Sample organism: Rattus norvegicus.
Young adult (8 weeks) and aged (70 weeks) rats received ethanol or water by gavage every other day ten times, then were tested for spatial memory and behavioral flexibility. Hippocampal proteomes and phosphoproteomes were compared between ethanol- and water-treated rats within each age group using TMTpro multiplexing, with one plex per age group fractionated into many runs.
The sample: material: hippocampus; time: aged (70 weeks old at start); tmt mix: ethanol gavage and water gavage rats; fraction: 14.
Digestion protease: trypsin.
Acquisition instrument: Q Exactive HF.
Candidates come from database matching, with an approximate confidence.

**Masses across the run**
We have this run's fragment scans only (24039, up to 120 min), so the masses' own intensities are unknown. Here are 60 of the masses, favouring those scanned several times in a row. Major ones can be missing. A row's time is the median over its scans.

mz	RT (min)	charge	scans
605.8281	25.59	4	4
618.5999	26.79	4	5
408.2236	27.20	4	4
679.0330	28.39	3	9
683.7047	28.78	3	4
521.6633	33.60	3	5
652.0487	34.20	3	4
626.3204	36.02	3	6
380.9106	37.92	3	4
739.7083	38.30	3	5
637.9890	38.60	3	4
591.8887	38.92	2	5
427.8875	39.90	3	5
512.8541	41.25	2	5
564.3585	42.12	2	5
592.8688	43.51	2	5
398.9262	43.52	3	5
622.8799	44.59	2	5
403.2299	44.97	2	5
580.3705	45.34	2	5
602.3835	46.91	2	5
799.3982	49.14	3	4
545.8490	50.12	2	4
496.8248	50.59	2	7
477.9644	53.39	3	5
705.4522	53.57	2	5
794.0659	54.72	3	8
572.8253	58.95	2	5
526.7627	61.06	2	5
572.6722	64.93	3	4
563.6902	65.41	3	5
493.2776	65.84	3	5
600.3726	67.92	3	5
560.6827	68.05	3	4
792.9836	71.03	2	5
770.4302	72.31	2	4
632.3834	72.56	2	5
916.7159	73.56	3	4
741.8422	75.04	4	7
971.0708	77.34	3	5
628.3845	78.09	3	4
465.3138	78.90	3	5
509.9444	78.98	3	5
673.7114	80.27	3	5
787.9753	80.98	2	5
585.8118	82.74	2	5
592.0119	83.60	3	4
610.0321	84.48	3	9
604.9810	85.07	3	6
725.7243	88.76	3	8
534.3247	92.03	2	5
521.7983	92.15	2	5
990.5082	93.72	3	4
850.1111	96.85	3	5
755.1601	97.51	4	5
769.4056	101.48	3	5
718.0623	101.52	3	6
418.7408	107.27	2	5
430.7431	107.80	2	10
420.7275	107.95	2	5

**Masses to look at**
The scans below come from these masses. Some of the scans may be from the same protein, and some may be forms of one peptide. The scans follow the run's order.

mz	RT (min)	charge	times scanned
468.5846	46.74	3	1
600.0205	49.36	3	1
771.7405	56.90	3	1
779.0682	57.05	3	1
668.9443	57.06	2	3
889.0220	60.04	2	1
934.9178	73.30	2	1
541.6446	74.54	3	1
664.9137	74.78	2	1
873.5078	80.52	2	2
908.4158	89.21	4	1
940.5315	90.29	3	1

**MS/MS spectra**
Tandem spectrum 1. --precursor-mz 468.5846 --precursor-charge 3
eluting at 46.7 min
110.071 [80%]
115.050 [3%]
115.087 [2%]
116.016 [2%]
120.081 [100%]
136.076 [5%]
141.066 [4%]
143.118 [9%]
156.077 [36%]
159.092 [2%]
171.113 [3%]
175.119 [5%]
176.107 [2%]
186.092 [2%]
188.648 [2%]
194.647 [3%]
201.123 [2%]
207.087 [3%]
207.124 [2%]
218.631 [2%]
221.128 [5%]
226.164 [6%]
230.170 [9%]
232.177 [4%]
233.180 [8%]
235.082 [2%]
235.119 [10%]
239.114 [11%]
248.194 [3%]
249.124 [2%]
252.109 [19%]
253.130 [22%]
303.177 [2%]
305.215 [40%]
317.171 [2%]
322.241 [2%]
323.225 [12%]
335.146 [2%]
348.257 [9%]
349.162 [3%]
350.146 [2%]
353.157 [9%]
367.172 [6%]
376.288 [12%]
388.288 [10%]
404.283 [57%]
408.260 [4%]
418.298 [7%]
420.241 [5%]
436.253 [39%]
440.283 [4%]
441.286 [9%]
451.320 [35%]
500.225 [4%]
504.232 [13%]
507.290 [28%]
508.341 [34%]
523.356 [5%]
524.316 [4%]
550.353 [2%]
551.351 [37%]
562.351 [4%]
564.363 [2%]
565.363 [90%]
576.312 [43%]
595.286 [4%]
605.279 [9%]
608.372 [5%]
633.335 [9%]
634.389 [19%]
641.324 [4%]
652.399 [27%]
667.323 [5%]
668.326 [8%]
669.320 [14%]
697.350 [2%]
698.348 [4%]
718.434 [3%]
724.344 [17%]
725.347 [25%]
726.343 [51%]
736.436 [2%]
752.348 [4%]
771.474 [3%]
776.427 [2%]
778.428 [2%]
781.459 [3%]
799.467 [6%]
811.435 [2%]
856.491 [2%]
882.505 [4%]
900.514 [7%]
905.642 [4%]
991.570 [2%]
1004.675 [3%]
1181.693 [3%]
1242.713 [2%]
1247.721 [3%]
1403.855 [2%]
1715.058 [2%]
Suggested sequence: [TMTpro]-VFTFTHNPH, 99%
Protein: WD repeat domain phosphoinositide-interacting protein 3 (Wdr45b, Q2MCP5)
Identified fragments:
110.071: imm. H
120.081: imm. F
156.077: y1
221.128: int FT-CO
235.119: y2-H2O
239.114: int TH
249.124: int FT
252.109: int HN
253.130: y2
305.215: tag ion
335.146: int THN-H2O
349.162: y3-H2O
350.146: y3-NH3
353.157: int THN
367.172: y3
376.288: a1
404.283: b1
500.225: int FTHN
504.232: y4
523.356: a2
551.351: b2
576.312: b7 2+
605.279: y5
634.389: b3-H2O
652.399: b3
752.348: y6
771.474: a4
781.459: b4-H2O
799.467: b4
882.505: b5-H2O
900.514: b5

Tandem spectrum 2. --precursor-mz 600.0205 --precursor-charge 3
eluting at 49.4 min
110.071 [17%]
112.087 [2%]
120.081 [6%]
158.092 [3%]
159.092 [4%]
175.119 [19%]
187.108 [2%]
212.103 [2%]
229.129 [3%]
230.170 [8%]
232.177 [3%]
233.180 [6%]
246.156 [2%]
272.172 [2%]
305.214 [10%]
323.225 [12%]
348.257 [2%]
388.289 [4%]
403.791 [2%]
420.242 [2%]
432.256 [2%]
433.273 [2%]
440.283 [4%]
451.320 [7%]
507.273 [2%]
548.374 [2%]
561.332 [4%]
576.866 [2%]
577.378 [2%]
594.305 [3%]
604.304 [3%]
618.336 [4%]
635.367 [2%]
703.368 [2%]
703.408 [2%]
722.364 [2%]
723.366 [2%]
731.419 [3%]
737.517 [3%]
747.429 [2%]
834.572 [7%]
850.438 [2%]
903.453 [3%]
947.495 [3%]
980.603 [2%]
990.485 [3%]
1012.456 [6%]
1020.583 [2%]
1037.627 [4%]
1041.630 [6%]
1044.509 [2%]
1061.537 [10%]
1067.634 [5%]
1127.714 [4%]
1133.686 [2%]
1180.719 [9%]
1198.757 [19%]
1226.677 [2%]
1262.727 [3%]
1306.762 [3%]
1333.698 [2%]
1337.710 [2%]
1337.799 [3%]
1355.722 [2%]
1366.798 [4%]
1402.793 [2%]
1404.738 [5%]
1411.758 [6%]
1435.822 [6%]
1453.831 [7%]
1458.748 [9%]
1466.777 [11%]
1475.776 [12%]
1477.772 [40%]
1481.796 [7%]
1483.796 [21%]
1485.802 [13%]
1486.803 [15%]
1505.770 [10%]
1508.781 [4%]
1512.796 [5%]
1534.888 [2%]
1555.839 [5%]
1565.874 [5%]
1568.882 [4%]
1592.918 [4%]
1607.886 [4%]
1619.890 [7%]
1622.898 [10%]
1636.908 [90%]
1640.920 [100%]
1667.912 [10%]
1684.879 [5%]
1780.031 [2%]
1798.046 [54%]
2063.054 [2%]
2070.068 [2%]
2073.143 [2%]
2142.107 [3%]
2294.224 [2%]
Suggested sequence: [TMTpro]-K[TMTpro]NESLWSVAR, 90%
Protein: Glycerol-3-phosphate acyltransferase 1, mitochondrial (Gpam, P97564)
Identified fragments:
112.087: imm. R-NH3
158.092: y1-NH3
159.092: imm. W
175.119: y1
229.129: y2-NH3
246.156: y2
305.214: tag ion
432.256: y4
618.336: y5
731.419: y6
737.517: b1
947.495: y8
980.603: b3
1044.509: y9-NH3
1061.537: y9
1067.634: b4
1180.719: b5
1366.798: b6
1435.822: b7-H2O
1453.831: b7
1534.888: b8-H2O
1798.046: p

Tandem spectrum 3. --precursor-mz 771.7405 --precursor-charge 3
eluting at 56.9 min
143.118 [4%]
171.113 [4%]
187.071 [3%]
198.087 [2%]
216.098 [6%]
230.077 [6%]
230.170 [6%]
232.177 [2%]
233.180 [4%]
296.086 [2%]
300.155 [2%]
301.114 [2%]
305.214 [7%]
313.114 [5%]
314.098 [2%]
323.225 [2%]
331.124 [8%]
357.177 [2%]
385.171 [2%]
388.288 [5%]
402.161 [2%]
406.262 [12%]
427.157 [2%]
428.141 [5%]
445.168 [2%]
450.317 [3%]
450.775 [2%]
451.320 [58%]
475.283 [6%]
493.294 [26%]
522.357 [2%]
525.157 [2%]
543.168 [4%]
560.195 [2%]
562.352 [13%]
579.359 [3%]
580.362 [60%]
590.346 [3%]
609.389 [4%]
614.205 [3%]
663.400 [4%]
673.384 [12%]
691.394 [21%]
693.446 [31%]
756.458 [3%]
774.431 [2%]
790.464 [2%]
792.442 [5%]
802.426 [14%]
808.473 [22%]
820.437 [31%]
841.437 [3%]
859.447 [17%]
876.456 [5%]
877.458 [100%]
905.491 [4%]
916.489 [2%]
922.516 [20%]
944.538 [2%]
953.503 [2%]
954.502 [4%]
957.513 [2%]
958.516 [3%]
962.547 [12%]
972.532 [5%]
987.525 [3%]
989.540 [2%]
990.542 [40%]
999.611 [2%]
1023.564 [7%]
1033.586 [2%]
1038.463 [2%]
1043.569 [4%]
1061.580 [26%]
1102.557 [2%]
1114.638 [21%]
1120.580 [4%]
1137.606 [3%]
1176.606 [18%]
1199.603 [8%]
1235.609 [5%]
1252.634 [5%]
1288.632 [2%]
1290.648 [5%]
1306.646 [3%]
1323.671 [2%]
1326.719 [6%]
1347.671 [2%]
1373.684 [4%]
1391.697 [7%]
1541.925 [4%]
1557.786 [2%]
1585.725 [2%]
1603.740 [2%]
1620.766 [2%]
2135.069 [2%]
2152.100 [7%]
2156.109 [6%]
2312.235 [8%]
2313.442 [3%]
Suggested sequence: [TMTpro]-TSPTEGLADNTNDLEK[TMTpro], 99%
Protein: Plasma membrane calcium-transporting ATPase 3 (Atp2b3, Q64568)
Identified fragments:
143.118: int GL-CO
171.113: int GL
187.071: int EG
198.087: int NT-H2O
216.098: int NT
230.077: int DN
300.155: int EGL
301.114: int ADN
305.214: tag ion
313.114: int DNT-H2O
331.124: int DNT
357.177: int GLAD
385.171: int PTEG
402.161: int ADNT
406.262: b1
445.168: int DNTN
451.320: y1
475.283: b2-H2O
493.294: b2
562.352: a3
580.362: y2
590.346: b3
663.400: a4
673.384: b4-H2O
691.394: b4
693.446: y3
790.464: y4-H2O
792.442: a5
802.426: b5-H2O
808.473: y4
820.437: b5
859.447: b6-H2O
877.458: b6
905.491: y5-NH3
922.516: y5
962.547: a7
972.532: b7-H2O
990.542: b7
1023.564: y6
1033.586: a8
1043.569: b8-H2O
1061.580: b8
1120.580: y7-NH3
1137.606: y7
1176.606: b9
1235.609: y8-NH3
1252.634: y8
1290.648: b10
1306.646: y9-NH3
1323.671: y9
1373.684: b11-H2O
1391.697: b11
1603.740: b13-NH3
1620.766: b13

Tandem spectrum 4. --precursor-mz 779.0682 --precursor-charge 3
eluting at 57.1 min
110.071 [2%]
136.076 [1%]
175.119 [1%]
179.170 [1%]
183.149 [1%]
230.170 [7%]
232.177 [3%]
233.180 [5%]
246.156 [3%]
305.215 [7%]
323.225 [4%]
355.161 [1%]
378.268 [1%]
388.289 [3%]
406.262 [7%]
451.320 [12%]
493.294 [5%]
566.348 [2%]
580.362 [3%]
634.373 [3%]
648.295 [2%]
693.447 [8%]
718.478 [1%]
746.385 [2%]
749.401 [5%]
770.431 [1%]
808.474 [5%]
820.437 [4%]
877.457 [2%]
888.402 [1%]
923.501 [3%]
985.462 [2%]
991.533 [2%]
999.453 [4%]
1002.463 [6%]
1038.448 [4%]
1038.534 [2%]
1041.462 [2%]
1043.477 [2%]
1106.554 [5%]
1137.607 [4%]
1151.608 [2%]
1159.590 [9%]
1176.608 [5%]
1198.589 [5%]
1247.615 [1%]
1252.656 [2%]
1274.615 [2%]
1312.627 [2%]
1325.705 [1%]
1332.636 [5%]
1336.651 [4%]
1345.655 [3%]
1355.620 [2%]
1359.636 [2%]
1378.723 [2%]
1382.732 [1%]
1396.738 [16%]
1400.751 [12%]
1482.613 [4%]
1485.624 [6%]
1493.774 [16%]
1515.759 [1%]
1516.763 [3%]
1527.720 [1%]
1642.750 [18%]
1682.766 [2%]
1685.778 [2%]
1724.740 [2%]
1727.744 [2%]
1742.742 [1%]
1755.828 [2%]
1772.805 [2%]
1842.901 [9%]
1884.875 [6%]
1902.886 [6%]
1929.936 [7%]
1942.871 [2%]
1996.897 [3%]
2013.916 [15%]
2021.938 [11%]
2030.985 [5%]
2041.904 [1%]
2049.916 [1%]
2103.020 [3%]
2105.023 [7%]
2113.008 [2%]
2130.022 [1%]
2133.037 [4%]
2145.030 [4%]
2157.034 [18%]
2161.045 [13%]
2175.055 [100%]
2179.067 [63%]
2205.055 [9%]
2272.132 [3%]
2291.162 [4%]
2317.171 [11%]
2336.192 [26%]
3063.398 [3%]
Against scan 3, the neutral mass is about 21.98 Da heavier. The peaks in common include that scan's b2, b5, b6, y1, y2, y3, y4 and y7. Moved by the same mass: scan 3's b9 to 1198.589, b10 to 1312.627, b13 to 1642.750, y8 to 1274.615, y9 to 1345.655.
Suggested sequence: [TMTpro]-TSPTEGLADNTNDLEK[TMTpro], carrying a sodium ion in place of a proton (+21.982 Da) at an undetermined site, 90%
Protein: Plasma membrane calcium-transporting ATPase 3 (Atp2b3, Q64568)
Identified fragments:
305.215: tag ion
378.268: a1
406.262: b1
451.320: y1
493.294: b2
580.362: y2
693.447: y3
808.474: y4
820.437: b5
877.457: b6
1137.607: y7
1198.589: b9
1274.615: y8
1312.627: b10
1345.655: y9
1515.759: y11
1527.720: b12
1642.750: b13
1755.828: b14
1842.901: y14
1884.875: b15
1929.936: y15

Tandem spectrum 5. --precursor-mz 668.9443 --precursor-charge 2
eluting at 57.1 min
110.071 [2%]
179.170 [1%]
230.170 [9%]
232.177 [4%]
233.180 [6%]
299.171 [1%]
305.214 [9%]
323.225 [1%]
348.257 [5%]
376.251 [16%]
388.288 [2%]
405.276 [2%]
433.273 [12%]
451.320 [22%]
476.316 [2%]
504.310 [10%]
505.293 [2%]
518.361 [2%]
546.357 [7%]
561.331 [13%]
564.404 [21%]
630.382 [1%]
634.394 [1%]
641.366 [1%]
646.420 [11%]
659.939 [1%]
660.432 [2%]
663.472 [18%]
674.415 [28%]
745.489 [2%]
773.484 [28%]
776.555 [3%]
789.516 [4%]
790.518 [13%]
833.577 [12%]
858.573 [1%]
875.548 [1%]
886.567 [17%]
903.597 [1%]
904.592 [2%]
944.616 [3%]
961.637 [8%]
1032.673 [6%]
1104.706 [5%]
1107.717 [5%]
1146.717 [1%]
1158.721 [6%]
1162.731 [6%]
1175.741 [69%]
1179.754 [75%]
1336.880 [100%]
Suggested sequence: [TMTpro]-AQGIVLK[TMTpro], 99%
Protein: Actin-related protein 2/3 complex subunit 5-like protein (Arpc5l, A1L108)
Identified fragments:
299.171: int QGI
305.214: tag ion
348.257: a1
376.251: b1
451.320: y1
476.316: a2
504.310: b2
561.331: b3
564.404: y2
646.420: a4
659.939: p-H2O 2+
660.432: p-NH3 2+
663.472: y3
674.415: b4
745.489: a5
773.484: b5
776.555: y4
833.577: y5
858.573: a6
886.567: b6
944.616: y6-NH3
961.637: y6
1336.880: p

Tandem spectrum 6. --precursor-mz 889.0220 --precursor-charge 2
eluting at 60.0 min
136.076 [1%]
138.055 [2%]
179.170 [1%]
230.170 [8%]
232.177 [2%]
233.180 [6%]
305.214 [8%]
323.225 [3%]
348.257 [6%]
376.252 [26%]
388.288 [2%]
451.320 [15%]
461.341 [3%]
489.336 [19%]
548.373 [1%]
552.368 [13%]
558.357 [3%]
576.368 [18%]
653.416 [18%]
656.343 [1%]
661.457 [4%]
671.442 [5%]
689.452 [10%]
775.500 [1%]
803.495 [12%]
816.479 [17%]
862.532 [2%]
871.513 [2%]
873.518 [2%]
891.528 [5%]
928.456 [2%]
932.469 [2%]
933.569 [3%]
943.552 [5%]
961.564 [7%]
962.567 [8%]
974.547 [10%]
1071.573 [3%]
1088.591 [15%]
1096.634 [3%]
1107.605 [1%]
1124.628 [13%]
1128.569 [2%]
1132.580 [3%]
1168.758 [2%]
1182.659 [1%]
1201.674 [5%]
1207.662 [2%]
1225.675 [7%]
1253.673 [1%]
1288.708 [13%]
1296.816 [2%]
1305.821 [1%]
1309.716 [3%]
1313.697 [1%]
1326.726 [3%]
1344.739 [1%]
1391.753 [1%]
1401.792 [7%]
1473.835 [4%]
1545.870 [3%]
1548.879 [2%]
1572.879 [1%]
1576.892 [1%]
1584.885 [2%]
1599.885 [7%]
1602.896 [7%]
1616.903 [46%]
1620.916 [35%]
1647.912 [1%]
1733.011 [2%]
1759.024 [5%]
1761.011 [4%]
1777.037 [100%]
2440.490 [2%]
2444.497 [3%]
Suggested sequence: [TMTpro]-AISINSAYTTK[TMTpro], 99%
Protein: Plasma membrane calcium-transporting ATPase 3 (Atp2b3, Q64568)
Identified fragments:
136.076: imm. Y
305.214: tag ion
348.257: a1
376.252: b1
451.320: y1
461.341: a2
489.336: b2
548.373: a3
552.368: y2
558.357: b3-H2O
576.368: b3
653.416: y3
661.457: a4
671.442: b4-H2O
689.452: b4
775.500: a5
803.495: b5
816.479: y4
933.569: a7
943.552: b7-H2O
961.564: b7
962.567: b7 13C
974.547: y6
1071.573: y7-NH3
1088.591: y7
1096.634: a8
1107.605: b8-NH3
1124.628: b8
1201.674: y8
1207.662: b9-H2O
1225.675: b9
1288.708: y9
1326.726: b10
1401.792: y10
1777.037: p

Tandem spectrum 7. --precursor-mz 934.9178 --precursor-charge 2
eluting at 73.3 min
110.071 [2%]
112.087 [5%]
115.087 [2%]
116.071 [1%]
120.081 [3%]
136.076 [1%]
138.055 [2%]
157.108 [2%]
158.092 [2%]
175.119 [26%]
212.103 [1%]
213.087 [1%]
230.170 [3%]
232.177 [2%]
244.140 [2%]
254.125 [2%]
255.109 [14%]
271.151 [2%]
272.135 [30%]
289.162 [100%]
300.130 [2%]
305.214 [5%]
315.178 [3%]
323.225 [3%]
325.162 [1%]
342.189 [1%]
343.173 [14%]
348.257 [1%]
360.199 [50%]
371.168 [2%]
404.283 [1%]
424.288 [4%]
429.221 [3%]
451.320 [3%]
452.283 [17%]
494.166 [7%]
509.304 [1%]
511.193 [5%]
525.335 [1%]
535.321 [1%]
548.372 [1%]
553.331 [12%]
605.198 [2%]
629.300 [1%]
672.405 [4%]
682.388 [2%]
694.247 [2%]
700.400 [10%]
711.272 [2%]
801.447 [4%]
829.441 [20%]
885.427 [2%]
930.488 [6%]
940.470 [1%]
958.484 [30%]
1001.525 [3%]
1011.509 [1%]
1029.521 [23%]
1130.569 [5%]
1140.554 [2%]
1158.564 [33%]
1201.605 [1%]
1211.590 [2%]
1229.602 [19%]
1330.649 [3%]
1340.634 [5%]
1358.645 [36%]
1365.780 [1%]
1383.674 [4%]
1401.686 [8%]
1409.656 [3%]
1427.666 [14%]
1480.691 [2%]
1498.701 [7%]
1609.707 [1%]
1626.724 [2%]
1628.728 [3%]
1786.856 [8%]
Suggested sequence: [TMTpro]-FTFEEAEAEC[Trioxidation]ANR, 90%
Protein: Versican core protein (Fragments) (Vcan, Q9ERB4)
Identified fragments:
112.087: imm. R-NH3
120.081: imm. F
157.108: y1-H2O
158.092: y1-NH3
175.119: y1
271.151: y2-H2O
272.135: y2-NH3
289.162: y2
305.214: tag ion
342.189: y3-H2O
343.173: y3-NH3
360.199: y3
424.288: a1
452.283: b1
494.166: y4-NH3
511.193: y4
525.335: a2
535.321: b2-H2O
553.331: b2
672.405: a3
682.388: b3-H2O
694.247: y6-NH3
700.400: b3
711.272: y6
801.447: a4
829.441: b4
930.488: a5
940.470: b5-H2O
958.484: b5
1001.525: a6
1011.509: b6-H2O
1029.521: b6
1130.569: a7
1140.554: b7-H2O
1158.564: b7
1201.605: a8
1211.590: b8-H2O
1229.602: b8
1330.649: a9
1340.634: b9-H2O
1358.645: b9

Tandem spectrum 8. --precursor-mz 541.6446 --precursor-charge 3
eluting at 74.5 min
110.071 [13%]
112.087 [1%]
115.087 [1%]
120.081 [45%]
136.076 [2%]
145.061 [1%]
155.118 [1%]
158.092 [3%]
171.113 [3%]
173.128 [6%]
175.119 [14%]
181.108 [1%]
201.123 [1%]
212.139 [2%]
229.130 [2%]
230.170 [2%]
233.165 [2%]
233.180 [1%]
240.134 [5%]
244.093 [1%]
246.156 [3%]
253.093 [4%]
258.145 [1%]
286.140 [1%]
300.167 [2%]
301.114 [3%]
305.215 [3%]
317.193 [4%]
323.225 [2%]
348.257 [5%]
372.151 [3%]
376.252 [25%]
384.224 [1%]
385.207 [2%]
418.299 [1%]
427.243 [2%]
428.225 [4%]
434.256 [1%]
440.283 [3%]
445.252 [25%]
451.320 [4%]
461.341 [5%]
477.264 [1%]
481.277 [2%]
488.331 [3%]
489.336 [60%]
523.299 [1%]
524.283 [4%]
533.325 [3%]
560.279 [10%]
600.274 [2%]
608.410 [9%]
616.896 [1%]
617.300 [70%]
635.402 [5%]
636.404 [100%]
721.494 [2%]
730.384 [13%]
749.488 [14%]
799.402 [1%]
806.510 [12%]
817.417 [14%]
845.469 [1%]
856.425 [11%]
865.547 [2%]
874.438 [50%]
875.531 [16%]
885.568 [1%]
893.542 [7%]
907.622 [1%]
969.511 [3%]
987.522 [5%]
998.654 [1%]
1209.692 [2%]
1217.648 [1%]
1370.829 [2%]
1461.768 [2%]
Suggested sequence: [TMTpro]-AIFIGSLGDQAAR, 99%
Protein: von Willebrand factor A domain-containing protein 8 (Vwa8, A0A0G2K3W1)
Identified fragments:
112.087: imm. R-NH3
120.081: imm. F
145.061: int GS
158.092: y1-NH3
171.113: int IG
173.128: int SL-CO
175.119: y1
201.123: int SL
229.130: y2-NH3
240.134: int IGS-H2O
244.093: int DQ
246.156: y2
258.145: int IGS
286.140: int LGD
300.167: y3-NH3
301.114: int GDQ
305.215: tag ion
317.193: y3
348.257: a1
372.151: int GDQA
376.252: b1
427.243: y4-H2O
428.225: y4-NH3
445.252: y4
461.341: a2
489.336: b2
560.279: y5
600.274: y6-NH3
608.410: a3
617.300: y6
636.404: b3
721.494: a4
730.384: y7
749.488: b4
799.402: y8-H2O
806.510: b5
817.417: y8
856.425: y9-H2O
865.547: a6
874.438: y9
875.531: b6-H2O
893.542: b6
969.511: y10-H2O
987.522: y10

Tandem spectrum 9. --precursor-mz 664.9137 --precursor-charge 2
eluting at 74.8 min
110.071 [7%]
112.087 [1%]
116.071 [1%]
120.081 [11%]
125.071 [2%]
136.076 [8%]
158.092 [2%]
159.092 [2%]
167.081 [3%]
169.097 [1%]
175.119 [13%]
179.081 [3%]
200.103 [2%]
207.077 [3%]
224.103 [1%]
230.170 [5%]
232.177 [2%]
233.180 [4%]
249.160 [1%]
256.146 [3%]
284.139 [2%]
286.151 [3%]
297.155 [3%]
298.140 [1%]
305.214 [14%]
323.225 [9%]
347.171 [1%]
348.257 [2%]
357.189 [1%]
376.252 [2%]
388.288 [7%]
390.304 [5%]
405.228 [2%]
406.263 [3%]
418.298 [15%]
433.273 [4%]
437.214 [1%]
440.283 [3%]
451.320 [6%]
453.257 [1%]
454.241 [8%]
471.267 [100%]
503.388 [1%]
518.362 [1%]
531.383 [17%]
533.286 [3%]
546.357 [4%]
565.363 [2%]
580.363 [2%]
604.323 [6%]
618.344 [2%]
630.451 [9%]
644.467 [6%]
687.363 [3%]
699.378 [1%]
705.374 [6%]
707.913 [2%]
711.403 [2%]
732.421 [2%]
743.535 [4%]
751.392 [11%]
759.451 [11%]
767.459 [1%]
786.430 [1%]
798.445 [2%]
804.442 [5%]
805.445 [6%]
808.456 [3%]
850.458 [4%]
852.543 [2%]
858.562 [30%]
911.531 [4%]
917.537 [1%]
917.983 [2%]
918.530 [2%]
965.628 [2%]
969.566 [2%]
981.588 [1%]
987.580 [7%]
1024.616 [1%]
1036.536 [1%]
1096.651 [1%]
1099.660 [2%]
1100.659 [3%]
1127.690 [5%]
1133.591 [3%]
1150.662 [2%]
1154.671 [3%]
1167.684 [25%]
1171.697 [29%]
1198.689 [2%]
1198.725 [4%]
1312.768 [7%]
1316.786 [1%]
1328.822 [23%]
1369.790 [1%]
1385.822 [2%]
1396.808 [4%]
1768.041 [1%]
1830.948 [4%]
Suggested sequence: [TMTpro]-LLVLDPAQR, 99%
Protein: Cyclin-dependent kinase 9 (Cdk9, Q641Z4)
Identified fragments:
112.087: imm. R-NH3
158.092: y1-NH3
175.119: y1
286.151: y2-NH3
297.155: int PAQ
305.214: tag ion
357.189: y3-NH3
390.304: a1
418.298: b1
453.257: y4-H2O
454.241: y4-NH3
471.267: y4
503.388: a2
531.383: b2
630.451: b3
699.378: y6
743.535: b4
798.445: y7
858.562: b5
911.531: y8
1328.822: p

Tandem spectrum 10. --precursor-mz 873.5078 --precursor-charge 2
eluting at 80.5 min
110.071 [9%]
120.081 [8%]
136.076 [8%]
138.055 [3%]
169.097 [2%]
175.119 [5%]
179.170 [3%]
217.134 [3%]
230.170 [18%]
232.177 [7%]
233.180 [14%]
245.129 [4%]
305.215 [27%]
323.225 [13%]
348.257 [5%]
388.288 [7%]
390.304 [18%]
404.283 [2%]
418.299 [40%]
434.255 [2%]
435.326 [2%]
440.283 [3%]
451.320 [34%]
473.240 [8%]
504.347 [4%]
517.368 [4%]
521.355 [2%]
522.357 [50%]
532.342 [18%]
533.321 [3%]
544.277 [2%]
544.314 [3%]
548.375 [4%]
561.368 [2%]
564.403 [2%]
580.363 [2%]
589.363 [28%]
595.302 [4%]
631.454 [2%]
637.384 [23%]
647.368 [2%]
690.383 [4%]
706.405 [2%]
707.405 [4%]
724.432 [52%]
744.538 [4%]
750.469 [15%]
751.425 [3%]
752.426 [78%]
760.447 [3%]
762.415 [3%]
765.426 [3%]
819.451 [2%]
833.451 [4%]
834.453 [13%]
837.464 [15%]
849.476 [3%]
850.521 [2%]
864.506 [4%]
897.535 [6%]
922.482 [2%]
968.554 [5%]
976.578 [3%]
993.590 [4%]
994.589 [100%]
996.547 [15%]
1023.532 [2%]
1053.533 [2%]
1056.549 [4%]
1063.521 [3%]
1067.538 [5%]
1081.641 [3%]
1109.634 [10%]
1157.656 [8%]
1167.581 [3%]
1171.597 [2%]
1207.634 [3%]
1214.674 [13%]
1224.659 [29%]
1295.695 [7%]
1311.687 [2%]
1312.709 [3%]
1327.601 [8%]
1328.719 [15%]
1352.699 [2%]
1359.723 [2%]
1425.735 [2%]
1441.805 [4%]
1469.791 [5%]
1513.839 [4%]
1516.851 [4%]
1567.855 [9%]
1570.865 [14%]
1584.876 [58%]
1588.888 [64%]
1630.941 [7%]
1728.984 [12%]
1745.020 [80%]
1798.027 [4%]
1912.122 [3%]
Suggested sequence: [TMTpro]-LNGYPFLDAK[TMTpro], 99%
Protein: H(+)/Cl(-) exchange transporter 3 (Clcn3, P51792)
Identified fragments:
120.081: imm. F
136.076: imm. Y
217.134: int PF-CO
245.129: int PF
305.215: tag ion
390.304: a1
418.299: b1
451.320: y1
473.240: int PFLD
504.347: a2
522.357: y2
532.342: b2
544.277: int PFLDA
561.368: a3
589.363: b3
637.384: y3
724.432: a4
750.469: y4
752.426: b4
849.476: b5
864.506: p-H2O 2+
897.535: y5
968.554: a6
976.578: y6-H2O
994.589: y6
996.547: b6
1081.641: a7
1109.634: b7
1157.656: y7
1207.634: b8-NH3
1214.674: y8
1224.659: b8
1295.695: b9
1311.687: y9-NH3
1328.719: y9

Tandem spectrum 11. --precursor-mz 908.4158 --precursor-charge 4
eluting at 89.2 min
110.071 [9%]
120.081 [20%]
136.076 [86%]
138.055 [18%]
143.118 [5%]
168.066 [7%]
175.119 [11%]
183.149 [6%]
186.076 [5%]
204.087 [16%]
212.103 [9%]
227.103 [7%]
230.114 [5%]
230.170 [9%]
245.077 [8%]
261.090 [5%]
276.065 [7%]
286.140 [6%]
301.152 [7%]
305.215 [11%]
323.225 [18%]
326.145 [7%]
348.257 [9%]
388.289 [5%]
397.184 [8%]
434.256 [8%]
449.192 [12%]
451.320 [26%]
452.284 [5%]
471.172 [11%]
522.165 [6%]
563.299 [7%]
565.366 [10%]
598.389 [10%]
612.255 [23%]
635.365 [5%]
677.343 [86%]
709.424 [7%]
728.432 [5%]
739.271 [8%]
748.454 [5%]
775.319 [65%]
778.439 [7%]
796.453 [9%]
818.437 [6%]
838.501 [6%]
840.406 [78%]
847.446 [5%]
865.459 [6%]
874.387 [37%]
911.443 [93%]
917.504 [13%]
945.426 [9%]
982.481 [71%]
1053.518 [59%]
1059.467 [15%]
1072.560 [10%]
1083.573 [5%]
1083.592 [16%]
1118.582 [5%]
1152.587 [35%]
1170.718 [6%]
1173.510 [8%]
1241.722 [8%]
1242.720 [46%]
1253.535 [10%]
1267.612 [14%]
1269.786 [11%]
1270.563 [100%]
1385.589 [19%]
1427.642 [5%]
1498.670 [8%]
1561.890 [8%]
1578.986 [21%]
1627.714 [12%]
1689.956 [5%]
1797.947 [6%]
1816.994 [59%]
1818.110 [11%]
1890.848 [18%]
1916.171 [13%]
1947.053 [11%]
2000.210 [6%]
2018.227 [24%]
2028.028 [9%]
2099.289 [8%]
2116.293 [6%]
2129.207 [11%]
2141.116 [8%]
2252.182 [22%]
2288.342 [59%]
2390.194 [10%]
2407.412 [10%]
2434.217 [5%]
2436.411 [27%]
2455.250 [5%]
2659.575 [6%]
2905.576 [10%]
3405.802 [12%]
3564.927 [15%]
Suggested sequence: [TMTpro]-EENYAAAVDC[Carbamidomethyl]YTQAIELDPNNAVYYC[Carbamidomethyl]NR, 99%
Protein: Small glutamine-rich tetratricopeptide repeat-containing protein beta (Sgtb, Q80W98)
Identified fragments:
136.076: imm. Y
175.119: y1
212.103: int PN
230.114: int TQ
276.065: int DC[Carbamidomethyl]
286.140: int AVD
301.152: int TQA
305.215: tag ion
326.145: int PNN
397.184: int PNNA
434.256: b1
449.192: y3
563.299: b2
612.255: y4
677.343: b3
775.319: y5
840.406: b4
874.387: y6
911.443: b5
945.426: y7
982.481: b6
1053.518: b7
1059.467: y8
1152.587: b8
1173.510: y9
1253.535: y10-NH3
1267.612: b9
1270.563: y10
1385.589: y11
1427.642: b10
1498.670: y12
1627.714: y13
1890.848: b14

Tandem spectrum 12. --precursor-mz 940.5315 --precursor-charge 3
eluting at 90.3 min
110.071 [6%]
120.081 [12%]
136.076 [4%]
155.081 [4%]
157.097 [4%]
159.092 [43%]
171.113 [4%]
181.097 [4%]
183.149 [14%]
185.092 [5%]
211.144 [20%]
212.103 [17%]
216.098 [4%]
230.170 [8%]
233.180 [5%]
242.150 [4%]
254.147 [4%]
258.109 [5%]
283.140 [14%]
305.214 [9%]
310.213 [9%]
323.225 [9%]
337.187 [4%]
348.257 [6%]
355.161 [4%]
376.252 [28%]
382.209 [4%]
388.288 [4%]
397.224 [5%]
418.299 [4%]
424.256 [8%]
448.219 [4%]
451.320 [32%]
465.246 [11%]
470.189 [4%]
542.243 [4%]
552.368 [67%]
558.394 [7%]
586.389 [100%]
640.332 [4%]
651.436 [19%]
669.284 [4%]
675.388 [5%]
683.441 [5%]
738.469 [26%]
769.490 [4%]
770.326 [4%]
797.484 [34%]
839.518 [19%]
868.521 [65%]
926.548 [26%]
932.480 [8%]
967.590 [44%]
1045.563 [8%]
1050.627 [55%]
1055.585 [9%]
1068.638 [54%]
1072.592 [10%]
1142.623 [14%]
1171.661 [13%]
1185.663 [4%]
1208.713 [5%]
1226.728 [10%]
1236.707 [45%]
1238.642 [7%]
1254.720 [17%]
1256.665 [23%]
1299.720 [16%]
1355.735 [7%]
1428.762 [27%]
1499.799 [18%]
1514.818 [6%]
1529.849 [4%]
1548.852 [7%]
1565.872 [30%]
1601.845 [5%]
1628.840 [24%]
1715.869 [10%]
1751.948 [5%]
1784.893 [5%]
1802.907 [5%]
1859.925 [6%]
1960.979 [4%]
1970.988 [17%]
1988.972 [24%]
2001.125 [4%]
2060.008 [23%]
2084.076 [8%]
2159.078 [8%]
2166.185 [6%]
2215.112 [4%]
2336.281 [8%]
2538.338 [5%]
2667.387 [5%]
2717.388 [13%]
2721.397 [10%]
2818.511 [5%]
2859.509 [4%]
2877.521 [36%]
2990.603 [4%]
Suggested sequence: [TMTpro]-APLPNAVTWPLVNSESTSVTK[TMTpro], 99%
Protein: G protein-coupled receptor associated sorting protein 2 (Gprasp2, D4A542)
Identified fragments:
159.092: imm. W
171.113: int AV
183.149: int PL-CO
211.144: int PL
212.103: int PN
283.140: int PNA
305.214: tag ion
310.213: int PLV
348.257: a1
376.252: b1
382.209: int PNAV
397.224: int WPL
424.256: int PLVN
451.320: y1
552.368: y2
558.394: a3
586.389: b3
640.332: int PLVNSE
651.436: y3
683.441: b4
738.469: y4
769.490: a5
797.484: b5
839.518: y5
868.521: b6
926.548: y6
967.590: b7
1050.627: b8-H2O
1055.585: y7
1068.638: b8
1142.623: y8
1226.728: a9
1236.707: b9-H2O
1254.720: b9
1256.665: y9
1355.735: y10
1548.852: y12-NH3
1565.872: y12
1751.948: y13

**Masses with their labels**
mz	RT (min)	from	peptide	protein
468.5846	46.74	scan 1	[TMTpro]-VFTFTHNPH	Wdr45b
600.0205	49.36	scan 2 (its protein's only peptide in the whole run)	[TMTpro]-K[TMTpro]NESLWSVAR	Gpam (rests on one peptide)
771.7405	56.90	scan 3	[TMTpro]-TSPTEGLADNTNDLEK[TMTpro]	Atp2b3
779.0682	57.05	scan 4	[TMTpro]-TSPTEGLADNTNDLEK[TMTpro] + a sodium ion in place of a proton (+21.982 Da) (site open)	Atp2b3
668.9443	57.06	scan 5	[TMTpro]-AQGIVLK[TMTpro]	Arpc5l
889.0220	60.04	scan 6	[TMTpro]-AISINSAYTTK[TMTpro]	Atp2b3
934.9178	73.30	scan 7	[TMTpro]-FTFEEAEAEC[Trioxidation]ANR	Vcan
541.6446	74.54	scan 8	[TMTpro]-AIFIGSLGDQAAR	Vwa8
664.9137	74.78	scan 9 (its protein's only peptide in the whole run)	[TMTpro]-LLVLDPAQR	Cdk9 (rests on one peptide)
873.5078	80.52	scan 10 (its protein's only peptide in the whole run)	[TMTpro]-LNGYPFLDAK[TMTpro]	Clcn3 (rests on one peptide)
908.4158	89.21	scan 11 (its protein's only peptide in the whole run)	[TMTpro]-EENYAAAVDC[Carbamidomethyl]YTQAIELDPNNAVYYC[Carbamidomethyl]NR	Sgtb (rests on one peptide)
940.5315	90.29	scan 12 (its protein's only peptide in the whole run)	[TMTpro]-APLPNAVTWPLVNSESTSVTK[TMTpro]	Gprasp2 (rests on one peptide)

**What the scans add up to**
- Scans 3, 4 and 6: 2 peptides of Plasma membrane calcium-transporting ATPase 3 (Atp2b3, Q64568). These scans cover residues 65-80 and 515-525 of its 1258 residues.